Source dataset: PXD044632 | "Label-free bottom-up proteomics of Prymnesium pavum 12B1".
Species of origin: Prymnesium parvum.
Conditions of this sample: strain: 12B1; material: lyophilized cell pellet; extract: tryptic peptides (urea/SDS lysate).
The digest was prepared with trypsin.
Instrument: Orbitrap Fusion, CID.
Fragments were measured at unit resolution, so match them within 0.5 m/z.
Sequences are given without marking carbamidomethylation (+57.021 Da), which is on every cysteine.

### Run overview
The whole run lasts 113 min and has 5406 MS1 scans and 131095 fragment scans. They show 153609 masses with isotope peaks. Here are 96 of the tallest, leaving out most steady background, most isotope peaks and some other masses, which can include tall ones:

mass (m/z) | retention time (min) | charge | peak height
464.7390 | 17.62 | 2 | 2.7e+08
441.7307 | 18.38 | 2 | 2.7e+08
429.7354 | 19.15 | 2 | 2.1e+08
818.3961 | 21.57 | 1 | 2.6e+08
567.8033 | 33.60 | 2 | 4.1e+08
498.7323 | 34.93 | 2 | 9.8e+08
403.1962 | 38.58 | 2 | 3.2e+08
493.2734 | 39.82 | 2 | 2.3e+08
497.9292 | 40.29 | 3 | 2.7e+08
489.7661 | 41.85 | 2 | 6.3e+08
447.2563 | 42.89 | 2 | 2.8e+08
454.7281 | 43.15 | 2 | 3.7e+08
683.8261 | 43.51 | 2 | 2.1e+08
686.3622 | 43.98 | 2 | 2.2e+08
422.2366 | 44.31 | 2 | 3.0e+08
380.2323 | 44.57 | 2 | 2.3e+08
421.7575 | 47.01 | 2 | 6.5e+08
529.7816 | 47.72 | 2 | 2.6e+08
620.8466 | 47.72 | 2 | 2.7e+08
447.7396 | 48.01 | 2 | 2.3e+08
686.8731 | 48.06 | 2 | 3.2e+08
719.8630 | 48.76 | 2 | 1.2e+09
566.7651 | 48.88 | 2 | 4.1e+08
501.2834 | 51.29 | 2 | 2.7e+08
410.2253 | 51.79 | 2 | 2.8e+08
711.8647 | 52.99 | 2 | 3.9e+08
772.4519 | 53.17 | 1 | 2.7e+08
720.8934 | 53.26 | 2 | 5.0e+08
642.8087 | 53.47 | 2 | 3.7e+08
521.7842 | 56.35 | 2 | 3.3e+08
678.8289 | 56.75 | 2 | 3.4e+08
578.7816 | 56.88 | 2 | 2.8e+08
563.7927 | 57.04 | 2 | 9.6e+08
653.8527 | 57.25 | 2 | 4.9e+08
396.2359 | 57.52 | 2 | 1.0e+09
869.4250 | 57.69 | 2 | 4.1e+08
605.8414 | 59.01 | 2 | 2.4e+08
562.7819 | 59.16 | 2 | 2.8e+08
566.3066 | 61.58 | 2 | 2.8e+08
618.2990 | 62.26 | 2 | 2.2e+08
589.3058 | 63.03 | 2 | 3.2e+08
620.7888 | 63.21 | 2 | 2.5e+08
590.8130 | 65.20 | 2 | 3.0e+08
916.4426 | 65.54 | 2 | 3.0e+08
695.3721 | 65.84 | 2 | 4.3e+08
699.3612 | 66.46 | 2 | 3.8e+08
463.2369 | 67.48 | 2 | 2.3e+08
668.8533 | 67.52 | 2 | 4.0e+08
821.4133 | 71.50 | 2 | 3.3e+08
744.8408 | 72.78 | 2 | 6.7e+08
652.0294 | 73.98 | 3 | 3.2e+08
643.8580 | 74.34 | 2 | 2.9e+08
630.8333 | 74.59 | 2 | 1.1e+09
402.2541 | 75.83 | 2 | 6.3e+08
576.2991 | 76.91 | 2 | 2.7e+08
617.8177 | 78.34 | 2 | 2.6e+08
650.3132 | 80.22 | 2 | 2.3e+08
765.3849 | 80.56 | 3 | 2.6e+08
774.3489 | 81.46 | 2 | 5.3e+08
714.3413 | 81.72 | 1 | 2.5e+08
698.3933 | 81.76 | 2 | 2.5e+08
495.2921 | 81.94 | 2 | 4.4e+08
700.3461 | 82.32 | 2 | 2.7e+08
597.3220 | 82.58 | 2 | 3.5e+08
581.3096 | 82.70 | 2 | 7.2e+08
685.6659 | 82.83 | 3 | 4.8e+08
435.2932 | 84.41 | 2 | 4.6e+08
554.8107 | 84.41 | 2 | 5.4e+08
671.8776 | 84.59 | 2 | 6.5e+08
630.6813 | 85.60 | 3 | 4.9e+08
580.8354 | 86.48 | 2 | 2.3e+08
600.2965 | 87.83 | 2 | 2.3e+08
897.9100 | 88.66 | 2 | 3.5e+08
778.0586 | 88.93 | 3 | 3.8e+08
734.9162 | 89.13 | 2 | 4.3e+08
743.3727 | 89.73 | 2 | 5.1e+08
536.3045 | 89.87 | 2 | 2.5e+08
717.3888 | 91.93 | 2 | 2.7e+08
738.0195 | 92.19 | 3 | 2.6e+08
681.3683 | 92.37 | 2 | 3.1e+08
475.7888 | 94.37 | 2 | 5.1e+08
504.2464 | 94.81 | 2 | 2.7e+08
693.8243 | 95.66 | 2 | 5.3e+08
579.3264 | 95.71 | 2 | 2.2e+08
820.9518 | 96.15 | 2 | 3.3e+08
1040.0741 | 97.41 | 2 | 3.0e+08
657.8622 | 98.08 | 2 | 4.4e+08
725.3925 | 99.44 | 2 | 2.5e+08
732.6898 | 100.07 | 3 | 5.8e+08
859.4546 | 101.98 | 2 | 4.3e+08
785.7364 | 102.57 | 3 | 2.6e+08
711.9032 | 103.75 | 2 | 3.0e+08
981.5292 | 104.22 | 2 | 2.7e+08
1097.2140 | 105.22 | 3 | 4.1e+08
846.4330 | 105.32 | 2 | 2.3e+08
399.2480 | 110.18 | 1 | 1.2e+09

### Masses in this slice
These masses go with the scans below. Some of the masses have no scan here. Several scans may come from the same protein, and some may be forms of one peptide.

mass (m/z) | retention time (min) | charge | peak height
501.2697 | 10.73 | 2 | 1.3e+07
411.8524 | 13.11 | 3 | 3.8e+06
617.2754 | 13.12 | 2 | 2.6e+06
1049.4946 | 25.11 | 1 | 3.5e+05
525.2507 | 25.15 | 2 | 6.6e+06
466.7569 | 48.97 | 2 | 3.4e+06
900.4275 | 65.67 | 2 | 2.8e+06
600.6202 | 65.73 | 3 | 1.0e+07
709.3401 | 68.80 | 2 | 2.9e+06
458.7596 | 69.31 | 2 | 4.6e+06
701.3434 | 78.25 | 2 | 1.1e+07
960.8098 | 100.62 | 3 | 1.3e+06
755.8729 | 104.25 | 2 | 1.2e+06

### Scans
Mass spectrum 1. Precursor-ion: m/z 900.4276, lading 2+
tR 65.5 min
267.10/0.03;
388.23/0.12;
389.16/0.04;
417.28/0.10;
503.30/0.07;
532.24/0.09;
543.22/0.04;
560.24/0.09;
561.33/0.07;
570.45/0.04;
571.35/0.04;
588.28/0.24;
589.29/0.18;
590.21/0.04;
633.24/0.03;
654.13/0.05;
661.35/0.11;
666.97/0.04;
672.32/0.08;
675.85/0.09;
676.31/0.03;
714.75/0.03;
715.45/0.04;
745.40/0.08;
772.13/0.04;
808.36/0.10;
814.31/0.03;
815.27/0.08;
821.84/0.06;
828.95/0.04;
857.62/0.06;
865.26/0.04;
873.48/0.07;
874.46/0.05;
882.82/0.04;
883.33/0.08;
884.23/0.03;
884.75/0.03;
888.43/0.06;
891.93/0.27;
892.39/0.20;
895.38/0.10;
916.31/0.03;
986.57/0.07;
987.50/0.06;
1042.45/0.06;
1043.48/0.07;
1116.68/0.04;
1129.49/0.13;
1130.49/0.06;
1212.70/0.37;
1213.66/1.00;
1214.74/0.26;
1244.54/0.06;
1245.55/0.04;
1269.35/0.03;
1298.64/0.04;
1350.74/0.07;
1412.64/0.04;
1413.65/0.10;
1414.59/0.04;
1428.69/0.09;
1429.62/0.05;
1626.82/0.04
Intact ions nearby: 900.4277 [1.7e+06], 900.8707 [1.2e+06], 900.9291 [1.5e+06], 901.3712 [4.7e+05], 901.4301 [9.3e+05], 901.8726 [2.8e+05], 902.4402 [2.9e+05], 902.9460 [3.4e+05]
Match: ASYEHPELQLEDAAAR (secure)
Annotation:
y4+: 388.23
y4+ isotope: 389.16
y5+: 503.30
a5+: 560.24
b5+: 588.28
y7+: 745.40
b7+: 814.31
y8+: 873.48
y8+ isotope: 874.46
precursor-NH3++: 892.39
y9+: 986.57
y11+: 1212.70
b12+: 1412.64

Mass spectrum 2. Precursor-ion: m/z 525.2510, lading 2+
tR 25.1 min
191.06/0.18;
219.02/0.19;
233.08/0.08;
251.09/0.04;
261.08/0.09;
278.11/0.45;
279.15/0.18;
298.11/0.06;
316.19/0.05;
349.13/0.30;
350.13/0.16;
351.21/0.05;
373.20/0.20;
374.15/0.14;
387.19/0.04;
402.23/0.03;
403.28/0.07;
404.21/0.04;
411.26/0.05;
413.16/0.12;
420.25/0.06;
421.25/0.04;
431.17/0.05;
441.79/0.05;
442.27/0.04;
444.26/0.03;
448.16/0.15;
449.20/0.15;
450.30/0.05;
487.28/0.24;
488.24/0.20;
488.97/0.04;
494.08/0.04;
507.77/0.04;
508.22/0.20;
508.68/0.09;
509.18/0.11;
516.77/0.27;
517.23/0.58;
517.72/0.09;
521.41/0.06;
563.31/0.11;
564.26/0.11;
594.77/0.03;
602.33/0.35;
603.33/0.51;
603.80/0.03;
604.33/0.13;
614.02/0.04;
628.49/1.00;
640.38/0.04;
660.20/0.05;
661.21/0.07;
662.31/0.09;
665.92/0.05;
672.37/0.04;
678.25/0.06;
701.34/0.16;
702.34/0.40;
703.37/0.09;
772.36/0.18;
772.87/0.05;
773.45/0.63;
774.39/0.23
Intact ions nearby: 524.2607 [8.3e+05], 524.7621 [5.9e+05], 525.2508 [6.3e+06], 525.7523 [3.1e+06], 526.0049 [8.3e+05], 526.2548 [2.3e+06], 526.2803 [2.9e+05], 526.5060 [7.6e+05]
Match: YNAVDNPTR (secure)
Annotation:
b2-NH3+: 261.08
b2+: 278.11
b3+: 349.13
y3+: 373.20
a4+: 420.25
b4-NH3+: 431.17
b4+: 448.16
y4+: 487.28
precursor-NH3++: 517.23
b5+: 563.31
y5+: 602.33
b6-NH3+: 660.20
y6+: 701.34
y7+: 772.36

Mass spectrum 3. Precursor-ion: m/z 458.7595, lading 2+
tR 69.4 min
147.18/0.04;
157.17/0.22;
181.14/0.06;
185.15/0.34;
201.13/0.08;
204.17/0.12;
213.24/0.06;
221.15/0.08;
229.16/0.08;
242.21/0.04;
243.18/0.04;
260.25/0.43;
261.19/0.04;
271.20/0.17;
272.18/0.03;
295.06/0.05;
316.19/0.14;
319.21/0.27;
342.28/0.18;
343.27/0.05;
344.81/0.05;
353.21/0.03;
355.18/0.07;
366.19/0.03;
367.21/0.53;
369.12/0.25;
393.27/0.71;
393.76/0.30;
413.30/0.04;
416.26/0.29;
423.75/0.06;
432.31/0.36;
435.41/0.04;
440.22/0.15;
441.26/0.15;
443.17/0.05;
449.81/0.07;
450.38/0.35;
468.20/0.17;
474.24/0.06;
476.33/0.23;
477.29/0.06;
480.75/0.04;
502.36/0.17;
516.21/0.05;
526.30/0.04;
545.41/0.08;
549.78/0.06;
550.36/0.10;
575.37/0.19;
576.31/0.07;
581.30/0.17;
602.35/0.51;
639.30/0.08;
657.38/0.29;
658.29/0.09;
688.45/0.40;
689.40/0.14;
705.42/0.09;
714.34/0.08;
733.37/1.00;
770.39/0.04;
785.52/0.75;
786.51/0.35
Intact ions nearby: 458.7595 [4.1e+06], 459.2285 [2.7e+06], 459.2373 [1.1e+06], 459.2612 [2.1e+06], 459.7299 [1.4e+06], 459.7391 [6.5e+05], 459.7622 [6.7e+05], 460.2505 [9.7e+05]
Match: MPLVSELK (secure)
Annotation:
y1+: 147.18
a2+: 201.13
b2+: 229.16
y2-H2O+: 242.21
y2+: 260.25
b3+: 342.28
y6++: 344.81
y7++: 393.27
a4+: 413.30
b4+: 441.26
precursor-H2O++: 449.81
y4+: 476.33
y4+ isotope: 477.29
y5+: 575.37
y5+ isotope: 576.31
b6-H2O+: 639.30
b6+: 657.38
b6+ isotope: 658.29
y6+: 688.45
y6+ isotope: 689.40
b7+: 770.39
y7+: 785.52
y7+ isotope: 786.51

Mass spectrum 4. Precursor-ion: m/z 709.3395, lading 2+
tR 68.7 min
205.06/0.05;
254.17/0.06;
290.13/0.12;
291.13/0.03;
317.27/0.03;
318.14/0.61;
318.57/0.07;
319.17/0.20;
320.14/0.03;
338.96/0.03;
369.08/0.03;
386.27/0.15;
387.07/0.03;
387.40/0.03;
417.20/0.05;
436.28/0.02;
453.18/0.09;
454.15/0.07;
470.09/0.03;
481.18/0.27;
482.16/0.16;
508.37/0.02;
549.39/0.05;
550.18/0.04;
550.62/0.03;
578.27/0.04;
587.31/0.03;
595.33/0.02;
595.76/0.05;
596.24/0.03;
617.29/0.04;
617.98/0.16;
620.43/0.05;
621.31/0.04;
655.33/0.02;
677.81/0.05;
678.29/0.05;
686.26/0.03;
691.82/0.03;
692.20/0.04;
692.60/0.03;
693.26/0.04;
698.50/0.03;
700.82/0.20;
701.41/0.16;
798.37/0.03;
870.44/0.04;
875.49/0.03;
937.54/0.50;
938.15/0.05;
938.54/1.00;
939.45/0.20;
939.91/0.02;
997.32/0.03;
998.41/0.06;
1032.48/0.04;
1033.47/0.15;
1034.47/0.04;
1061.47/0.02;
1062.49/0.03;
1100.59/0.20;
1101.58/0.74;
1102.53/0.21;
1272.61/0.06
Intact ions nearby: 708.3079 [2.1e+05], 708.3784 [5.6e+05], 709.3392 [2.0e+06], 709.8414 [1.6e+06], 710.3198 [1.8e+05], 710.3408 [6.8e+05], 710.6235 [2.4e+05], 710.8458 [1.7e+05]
Match: M(+15.99)GIYPGYAYPAAK (secure)
Annotation:
b2+: 205.06
a3+: 290.13
b3+: 318.14
y4+: 386.27
y4+ isotope: 387.07
a4+: 453.18
b4+: 481.18
y5+: 549.39
b5+: 578.27
b6-H2O+: 617.29
y6+: 620.43
b7+: 798.37
y9+: 937.54
b9+: 1032.48
y10+: 1100.59
a10+: 1101.58

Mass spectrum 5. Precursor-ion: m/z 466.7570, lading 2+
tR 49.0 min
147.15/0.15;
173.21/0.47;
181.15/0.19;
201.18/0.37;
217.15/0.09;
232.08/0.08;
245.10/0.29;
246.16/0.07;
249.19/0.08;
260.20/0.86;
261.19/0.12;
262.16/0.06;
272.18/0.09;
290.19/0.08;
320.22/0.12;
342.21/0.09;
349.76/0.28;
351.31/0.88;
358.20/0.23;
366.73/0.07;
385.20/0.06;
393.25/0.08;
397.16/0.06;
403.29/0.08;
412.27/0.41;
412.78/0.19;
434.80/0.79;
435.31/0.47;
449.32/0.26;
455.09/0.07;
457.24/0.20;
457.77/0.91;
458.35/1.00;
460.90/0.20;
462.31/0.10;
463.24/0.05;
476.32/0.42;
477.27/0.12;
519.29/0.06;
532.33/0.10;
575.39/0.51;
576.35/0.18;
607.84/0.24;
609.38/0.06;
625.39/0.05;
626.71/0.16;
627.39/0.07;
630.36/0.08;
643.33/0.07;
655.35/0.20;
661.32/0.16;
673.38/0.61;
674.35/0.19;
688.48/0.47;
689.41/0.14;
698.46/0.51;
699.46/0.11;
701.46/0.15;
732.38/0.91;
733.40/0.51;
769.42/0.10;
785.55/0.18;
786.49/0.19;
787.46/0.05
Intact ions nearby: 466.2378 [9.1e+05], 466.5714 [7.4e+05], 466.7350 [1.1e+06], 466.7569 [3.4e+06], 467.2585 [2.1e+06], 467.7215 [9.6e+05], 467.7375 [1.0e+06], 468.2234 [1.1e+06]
Compared with scan 3, this peptide measures about 16.00 Da heavier. Recurring here: scan 3's y1+, y2+, y4+, y5+, y6+, y7+ and y7++. Shifted by that mass: that scan's b2+ to 245.10, b3+ to 358.20, b4+ to 457.24, b6+ to 673.38, b7+ to 786.49.
Match: M(+15.99)PLVSELK (secure)
Annotation:
y1+: 147.15
a2+: 217.15
b2+: 245.10
y2+: 260.20
b3+: 358.20
y7++: 393.25
b4+: 457.24
precursor-H2O++: 457.77
y4+: 476.32
y4+ isotope: 477.27
y5+: 575.39
y5+ isotope: 576.35
b6-H2O+: 655.35
b6+: 673.38
b6+ isotope: 674.35
y6+: 688.48
y6+ isotope: 689.41
y7+: 785.55
b7+: 786.49
b7+ isotope: 787.46

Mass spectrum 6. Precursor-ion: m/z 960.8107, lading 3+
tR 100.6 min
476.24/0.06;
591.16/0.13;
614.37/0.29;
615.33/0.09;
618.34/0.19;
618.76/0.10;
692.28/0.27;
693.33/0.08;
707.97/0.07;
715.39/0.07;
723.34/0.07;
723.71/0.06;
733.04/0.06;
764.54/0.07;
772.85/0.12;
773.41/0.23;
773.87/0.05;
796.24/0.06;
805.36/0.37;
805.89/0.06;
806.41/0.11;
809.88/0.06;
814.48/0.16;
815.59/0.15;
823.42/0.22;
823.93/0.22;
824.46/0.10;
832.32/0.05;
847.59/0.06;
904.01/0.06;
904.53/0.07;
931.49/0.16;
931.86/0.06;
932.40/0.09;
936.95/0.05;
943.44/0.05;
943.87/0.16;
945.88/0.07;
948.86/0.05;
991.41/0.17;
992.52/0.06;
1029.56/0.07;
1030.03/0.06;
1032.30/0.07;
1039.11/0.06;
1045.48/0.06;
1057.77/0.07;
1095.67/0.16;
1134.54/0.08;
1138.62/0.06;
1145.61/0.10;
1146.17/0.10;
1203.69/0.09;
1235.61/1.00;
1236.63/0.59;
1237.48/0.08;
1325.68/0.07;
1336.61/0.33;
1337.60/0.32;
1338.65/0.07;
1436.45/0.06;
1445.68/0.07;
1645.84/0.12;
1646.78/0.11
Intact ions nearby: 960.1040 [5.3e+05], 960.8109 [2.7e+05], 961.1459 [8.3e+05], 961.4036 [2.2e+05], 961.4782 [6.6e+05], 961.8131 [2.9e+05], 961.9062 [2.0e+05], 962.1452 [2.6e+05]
Match: KLVCIPTTSGTASEVTPFSVITDDEGR (secure)
Annotation:
y4+: 476.24
y5+: 591.16
b5+: 614.37
y11++: 618.34
y6+: 692.28
b14++: 723.34
b15++: 772.85
y7+: 805.36
b16-H2O++: 814.48
b16++: 823.42
y8+: 904.53
y9+: 991.41
y9+ isotope: 992.52
y10+: 1138.62
b22++: 1145.61
y11+: 1235.61
y11+ isotope: 1236.63
y12+: 1336.61
y12+ isotope: 1337.60
b14+: 1445.68
b16+: 1645.84
b16+ isotope: 1646.78

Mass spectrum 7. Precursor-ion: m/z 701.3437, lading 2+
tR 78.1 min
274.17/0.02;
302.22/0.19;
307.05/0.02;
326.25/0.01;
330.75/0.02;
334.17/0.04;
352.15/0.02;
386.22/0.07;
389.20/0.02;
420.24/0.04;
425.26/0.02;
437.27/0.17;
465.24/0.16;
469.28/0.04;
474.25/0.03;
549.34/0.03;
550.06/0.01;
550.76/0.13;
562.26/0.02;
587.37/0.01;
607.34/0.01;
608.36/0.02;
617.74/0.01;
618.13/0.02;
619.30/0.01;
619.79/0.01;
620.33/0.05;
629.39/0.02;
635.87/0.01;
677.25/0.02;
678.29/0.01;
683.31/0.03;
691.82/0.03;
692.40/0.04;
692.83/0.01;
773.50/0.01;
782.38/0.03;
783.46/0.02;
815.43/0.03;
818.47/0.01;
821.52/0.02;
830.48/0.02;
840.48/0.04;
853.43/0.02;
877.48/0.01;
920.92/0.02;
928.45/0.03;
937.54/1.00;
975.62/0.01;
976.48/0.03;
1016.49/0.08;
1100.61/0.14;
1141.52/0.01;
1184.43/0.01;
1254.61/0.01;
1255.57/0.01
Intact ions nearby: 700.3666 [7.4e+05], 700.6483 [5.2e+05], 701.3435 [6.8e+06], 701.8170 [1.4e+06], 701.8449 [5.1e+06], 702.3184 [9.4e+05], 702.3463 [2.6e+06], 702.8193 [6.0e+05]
Relative to scan 4, this peptide measures about 15.99 Da lighter. Shared peaks include that scan's y4+, y5+, y6+, y9+ and y10+. Moved by the same mass: scan 4's b3+ to 302.22, b4+ to 465.24, b5+ to 562.26, b7+ to 782.38, b9+ to 1016.49.
Match: MGIYPGYAYPAAK (secure)
Annotation:
b3+: 302.22
y4+: 386.22
a4+: 437.27
b4+: 465.24
y9++: 469.28
y5+: 549.34
y10++: 550.76
b5+: 562.26
y6+: 620.33
precursor-H2O++: 692.40
b7+: 782.38
y8+: 840.48
b8+: 853.43
y9+: 937.54
b9+: 1016.49
y10+: 1100.61

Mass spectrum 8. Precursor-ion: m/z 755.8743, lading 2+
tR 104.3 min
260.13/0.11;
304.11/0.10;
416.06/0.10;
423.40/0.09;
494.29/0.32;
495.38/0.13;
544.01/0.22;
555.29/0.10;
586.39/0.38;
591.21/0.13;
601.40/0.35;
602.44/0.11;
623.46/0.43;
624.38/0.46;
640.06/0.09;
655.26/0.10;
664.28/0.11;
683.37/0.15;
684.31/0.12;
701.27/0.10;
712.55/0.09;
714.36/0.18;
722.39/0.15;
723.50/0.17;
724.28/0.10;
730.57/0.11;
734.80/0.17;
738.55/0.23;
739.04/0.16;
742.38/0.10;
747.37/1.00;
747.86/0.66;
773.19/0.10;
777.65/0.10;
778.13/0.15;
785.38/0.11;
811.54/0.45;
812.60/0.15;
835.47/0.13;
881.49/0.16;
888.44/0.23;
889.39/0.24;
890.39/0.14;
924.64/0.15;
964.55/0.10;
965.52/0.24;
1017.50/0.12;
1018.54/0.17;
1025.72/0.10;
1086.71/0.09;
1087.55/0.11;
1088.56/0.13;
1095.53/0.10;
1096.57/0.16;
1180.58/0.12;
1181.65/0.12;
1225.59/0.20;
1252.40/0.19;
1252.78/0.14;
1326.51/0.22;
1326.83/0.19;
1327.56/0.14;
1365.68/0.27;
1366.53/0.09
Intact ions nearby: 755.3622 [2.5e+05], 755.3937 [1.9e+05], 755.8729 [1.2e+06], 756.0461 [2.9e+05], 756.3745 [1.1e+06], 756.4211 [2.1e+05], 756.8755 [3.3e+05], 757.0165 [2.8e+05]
Match: GQTEMELVEAYIK (secure)
Annotation:
y2+: 260.13
b4+: 416.06
y3+: 423.40
y4+: 494.29
y4+ isotope: 495.38
y5+: 623.46
y6+: 722.39
precursor-H2O++: 747.37
y7+: 835.47
b8+: 888.44
y8+: 964.55
b9+: 1017.50
b10+: 1088.56
y9+: 1095.53

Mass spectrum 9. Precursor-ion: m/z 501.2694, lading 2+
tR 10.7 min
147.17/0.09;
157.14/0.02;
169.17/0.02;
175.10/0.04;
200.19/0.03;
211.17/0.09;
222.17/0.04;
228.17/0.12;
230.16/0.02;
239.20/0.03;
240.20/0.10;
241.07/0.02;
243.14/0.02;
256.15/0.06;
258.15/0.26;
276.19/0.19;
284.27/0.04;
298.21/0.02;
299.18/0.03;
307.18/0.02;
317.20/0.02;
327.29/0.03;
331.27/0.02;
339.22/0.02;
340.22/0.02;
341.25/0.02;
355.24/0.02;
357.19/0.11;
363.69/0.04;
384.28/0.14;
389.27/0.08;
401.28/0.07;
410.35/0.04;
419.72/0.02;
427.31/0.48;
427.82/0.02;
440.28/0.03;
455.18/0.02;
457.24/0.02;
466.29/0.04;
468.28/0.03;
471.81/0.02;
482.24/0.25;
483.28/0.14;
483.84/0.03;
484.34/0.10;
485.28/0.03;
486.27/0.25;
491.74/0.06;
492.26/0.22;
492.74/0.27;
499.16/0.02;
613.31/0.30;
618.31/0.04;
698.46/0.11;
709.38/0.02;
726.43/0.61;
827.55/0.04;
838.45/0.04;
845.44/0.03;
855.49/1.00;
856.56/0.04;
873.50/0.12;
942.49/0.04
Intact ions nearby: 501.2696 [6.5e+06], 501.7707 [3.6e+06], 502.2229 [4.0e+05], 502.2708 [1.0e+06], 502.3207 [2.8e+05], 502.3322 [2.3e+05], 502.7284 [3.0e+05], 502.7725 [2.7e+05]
Match: RVQDNLEK (secure)
Annotation:
y1+: 147.17
a2+: 228.17
b2-NH3+: 239.20
b2+: 256.15
y2-H2O+: 258.15
y2+: 276.19
b3+: 384.28
y3+: 389.27
b4-NH3+: 482.24
y4-NH3+: 486.27
precursor-H2O++: 492.26
b4+: 499.16
b5+: 613.31
y5+: 618.31
a6+: 698.46
b6-NH3+: 709.38
b6+: 726.43
b7-NH3+: 838.45
y7+: 845.44
b7+: 855.49
b7+ isotope: 856.56

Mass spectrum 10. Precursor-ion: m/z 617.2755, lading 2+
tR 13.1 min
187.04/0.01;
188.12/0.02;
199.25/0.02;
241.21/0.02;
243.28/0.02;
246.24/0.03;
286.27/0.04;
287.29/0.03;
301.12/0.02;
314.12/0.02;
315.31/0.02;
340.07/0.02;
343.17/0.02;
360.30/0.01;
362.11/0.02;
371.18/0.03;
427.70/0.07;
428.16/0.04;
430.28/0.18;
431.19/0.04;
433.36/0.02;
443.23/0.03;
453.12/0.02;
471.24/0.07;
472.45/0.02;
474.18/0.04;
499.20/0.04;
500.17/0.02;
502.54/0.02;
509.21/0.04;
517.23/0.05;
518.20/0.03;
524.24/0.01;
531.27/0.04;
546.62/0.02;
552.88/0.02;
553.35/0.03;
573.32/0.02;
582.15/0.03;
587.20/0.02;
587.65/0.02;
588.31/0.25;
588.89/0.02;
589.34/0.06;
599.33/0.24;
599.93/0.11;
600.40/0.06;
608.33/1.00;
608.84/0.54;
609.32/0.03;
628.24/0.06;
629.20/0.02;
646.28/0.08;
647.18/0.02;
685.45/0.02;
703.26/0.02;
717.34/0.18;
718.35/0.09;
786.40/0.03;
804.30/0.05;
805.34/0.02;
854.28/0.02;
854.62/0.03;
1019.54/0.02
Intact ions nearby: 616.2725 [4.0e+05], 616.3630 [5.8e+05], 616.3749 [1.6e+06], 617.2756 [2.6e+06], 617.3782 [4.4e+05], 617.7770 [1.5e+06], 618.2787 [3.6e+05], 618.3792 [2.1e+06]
Match: ESYHEGTPASR (secure)
Annotation:
y8++: 427.70
y4+: 430.28
y4+ isotope: 431.19
b4-H2O+: 499.20
y9++: 509.21
b4+: 517.23
y5+: 531.27
y10++: 552.88
y6+: 588.31
precursor-H2O++: 608.33
b5-H2O+: 628.24
b5-H2O+ isotope: 629.20
b5+: 646.28
b5+ isotope: 647.18
b6+: 703.26
y7+: 717.34
y7+ isotope: 718.35
b7-H2O+: 786.40
b7+: 804.30
b7+ isotope: 805.34

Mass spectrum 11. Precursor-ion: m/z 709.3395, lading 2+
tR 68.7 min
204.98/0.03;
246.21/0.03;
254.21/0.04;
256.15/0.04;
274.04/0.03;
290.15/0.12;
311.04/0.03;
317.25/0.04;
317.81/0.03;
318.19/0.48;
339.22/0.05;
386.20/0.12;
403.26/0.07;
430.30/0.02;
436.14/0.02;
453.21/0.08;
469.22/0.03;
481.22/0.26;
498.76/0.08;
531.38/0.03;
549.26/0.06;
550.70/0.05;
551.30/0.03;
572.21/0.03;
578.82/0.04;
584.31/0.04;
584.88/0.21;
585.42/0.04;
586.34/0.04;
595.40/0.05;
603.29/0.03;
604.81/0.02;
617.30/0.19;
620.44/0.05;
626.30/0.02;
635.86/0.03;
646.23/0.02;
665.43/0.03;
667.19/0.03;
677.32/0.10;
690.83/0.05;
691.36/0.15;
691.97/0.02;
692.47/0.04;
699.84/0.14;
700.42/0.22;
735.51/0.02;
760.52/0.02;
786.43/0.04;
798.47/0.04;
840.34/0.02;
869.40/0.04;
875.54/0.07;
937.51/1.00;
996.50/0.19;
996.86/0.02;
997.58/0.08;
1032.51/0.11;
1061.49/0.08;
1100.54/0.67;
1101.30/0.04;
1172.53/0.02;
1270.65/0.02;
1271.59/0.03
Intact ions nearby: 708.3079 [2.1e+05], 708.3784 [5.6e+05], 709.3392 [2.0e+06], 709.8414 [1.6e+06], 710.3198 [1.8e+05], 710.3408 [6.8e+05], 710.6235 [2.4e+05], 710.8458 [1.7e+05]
The same precursor as scan 4 and at about the same time. The peaks in common include that scan's b4+, b7+, b9+, y4+, y5+, y6+, y9+ and y10+.
Match: M(+15.99)GIYPGYAYPAAK (secure)
Annotation:
b2+: 204.98
a3+: 290.15
b3+: 318.19
y4+: 386.20
a4+: 453.21
y9++: 469.22
b4+: 481.22
y5-H2O+: 531.38
y5+: 549.26
y6-NH3+: 603.29
b6-H2O+: 617.30
y6+: 620.44
y12++: 635.86
precursor-H2O++: 700.42
b7+: 798.47
y8+: 840.34
b8+: 869.40
y9+: 937.51
b9+: 1032.51
y10+: 1100.54
a11+: 1172.53
y12+: 1270.65
b12+: 1271.59

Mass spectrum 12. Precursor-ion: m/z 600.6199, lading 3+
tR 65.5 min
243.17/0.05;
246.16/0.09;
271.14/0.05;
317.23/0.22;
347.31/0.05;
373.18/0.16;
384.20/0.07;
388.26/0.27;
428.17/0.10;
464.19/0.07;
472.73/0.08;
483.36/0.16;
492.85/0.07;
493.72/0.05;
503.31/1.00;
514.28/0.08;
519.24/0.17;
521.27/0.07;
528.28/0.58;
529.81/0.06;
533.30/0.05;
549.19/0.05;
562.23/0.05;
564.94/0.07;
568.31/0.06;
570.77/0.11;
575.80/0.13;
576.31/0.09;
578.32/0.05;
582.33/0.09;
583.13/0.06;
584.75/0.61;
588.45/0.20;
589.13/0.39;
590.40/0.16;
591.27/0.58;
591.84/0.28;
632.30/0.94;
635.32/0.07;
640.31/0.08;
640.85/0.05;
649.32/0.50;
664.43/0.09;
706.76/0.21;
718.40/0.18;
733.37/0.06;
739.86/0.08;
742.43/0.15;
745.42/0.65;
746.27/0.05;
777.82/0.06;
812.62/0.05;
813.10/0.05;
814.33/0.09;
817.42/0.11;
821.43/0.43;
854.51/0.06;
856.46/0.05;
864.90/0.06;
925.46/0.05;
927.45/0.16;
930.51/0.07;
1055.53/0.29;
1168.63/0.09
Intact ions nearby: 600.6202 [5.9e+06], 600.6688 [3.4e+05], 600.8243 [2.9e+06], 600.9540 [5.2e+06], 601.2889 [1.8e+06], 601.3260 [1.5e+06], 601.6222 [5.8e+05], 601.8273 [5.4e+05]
Same neutral mass as scan 1, at another charge and at about the same time. The peaks in common include that scan's b7+, y4+, y5+ and y7+.
Match: ASYEHPELQLEDAAAR (secure)
Annotation:
y2+: 246.16
y3+: 317.23
y7++: 373.18
y4+: 388.26
b8++: 464.19
y5+: 503.31
b9-H2O++: 519.24
b9++: 528.28
b10-H2O++: 575.80
b10++: 584.75
y6+: 632.30
b11-H2O++: 640.31
b11++: 649.32
b12++: 706.76
b13-H2O++: 733.37
y13++: 739.86
b13++: 742.43
y7+: 745.42
y7+ isotope: 746.27
b14++: 777.82
b7+: 814.33
y14++: 821.43
y15++: 864.90
b8+: 927.45
b9+: 1055.53
b10+: 1168.63

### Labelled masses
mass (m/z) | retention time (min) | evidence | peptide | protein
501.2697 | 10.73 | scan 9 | RVQDNLEK | Aldehyde-alcohol dehydrogenase (A0AB34JLU9)
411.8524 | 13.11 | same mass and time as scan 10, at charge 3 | ESYHEGTPASR | Aldehyde-alcohol dehydrogenase (A0AB34JLU9)
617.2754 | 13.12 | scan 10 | ESYHEGTPASR | Aldehyde-alcohol dehydrogenase (A0AB34JLU9)
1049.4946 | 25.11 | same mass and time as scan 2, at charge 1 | YNAVDNPTR | Aldehyde-alcohol dehydrogenase (A0AB34JLU9)
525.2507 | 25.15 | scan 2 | YNAVDNPTR | Aldehyde-alcohol dehydrogenase (A0AB34JLU9)
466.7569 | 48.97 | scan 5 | M(+15.99)PLVSELK | Aldehyde-alcohol dehydrogenase (A0AB34JLU9)
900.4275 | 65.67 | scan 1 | ASYEHPELQLEDAAAR | Aldehyde-alcohol dehydrogenase (A0AB34JLU9)
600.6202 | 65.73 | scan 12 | ASYEHPELQLEDAAAR | Aldehyde-alcohol dehydrogenase (A0AB34JLU9)
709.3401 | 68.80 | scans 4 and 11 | M(+15.99)GIYPGYAYPAAK | Aldehyde-alcohol dehydrogenase (A0AB34JLU9)
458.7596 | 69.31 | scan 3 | MPLVSELK | Aldehyde-alcohol dehydrogenase (A0AB34JLU9)
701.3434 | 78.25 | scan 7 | MGIYPGYAYPAAK | Aldehyde-alcohol dehydrogenase (A0AB34JLU9)
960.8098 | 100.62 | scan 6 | KLVCIPTTSGTASEVTPFSVITDDEGR | Aldehyde-alcohol dehydrogenase (A0AB34JLU9)
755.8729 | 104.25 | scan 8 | GQTEMELVEAYIK | Aldehyde-alcohol dehydrogenase (A0AB34JLU9)

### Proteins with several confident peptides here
- Scans 1, 2, 3, 4, 5, 6, 7, 8, 9, 10, 11 and 12: 8 peptides of Aldehyde-alcohol dehydrogenase (AB1Y20_021658, A0AB34JLU9). These scans cover residues 502-509, 561-576, 596-622, 692-702, 753-774, 788-800 and 848-855 of its 874 residues.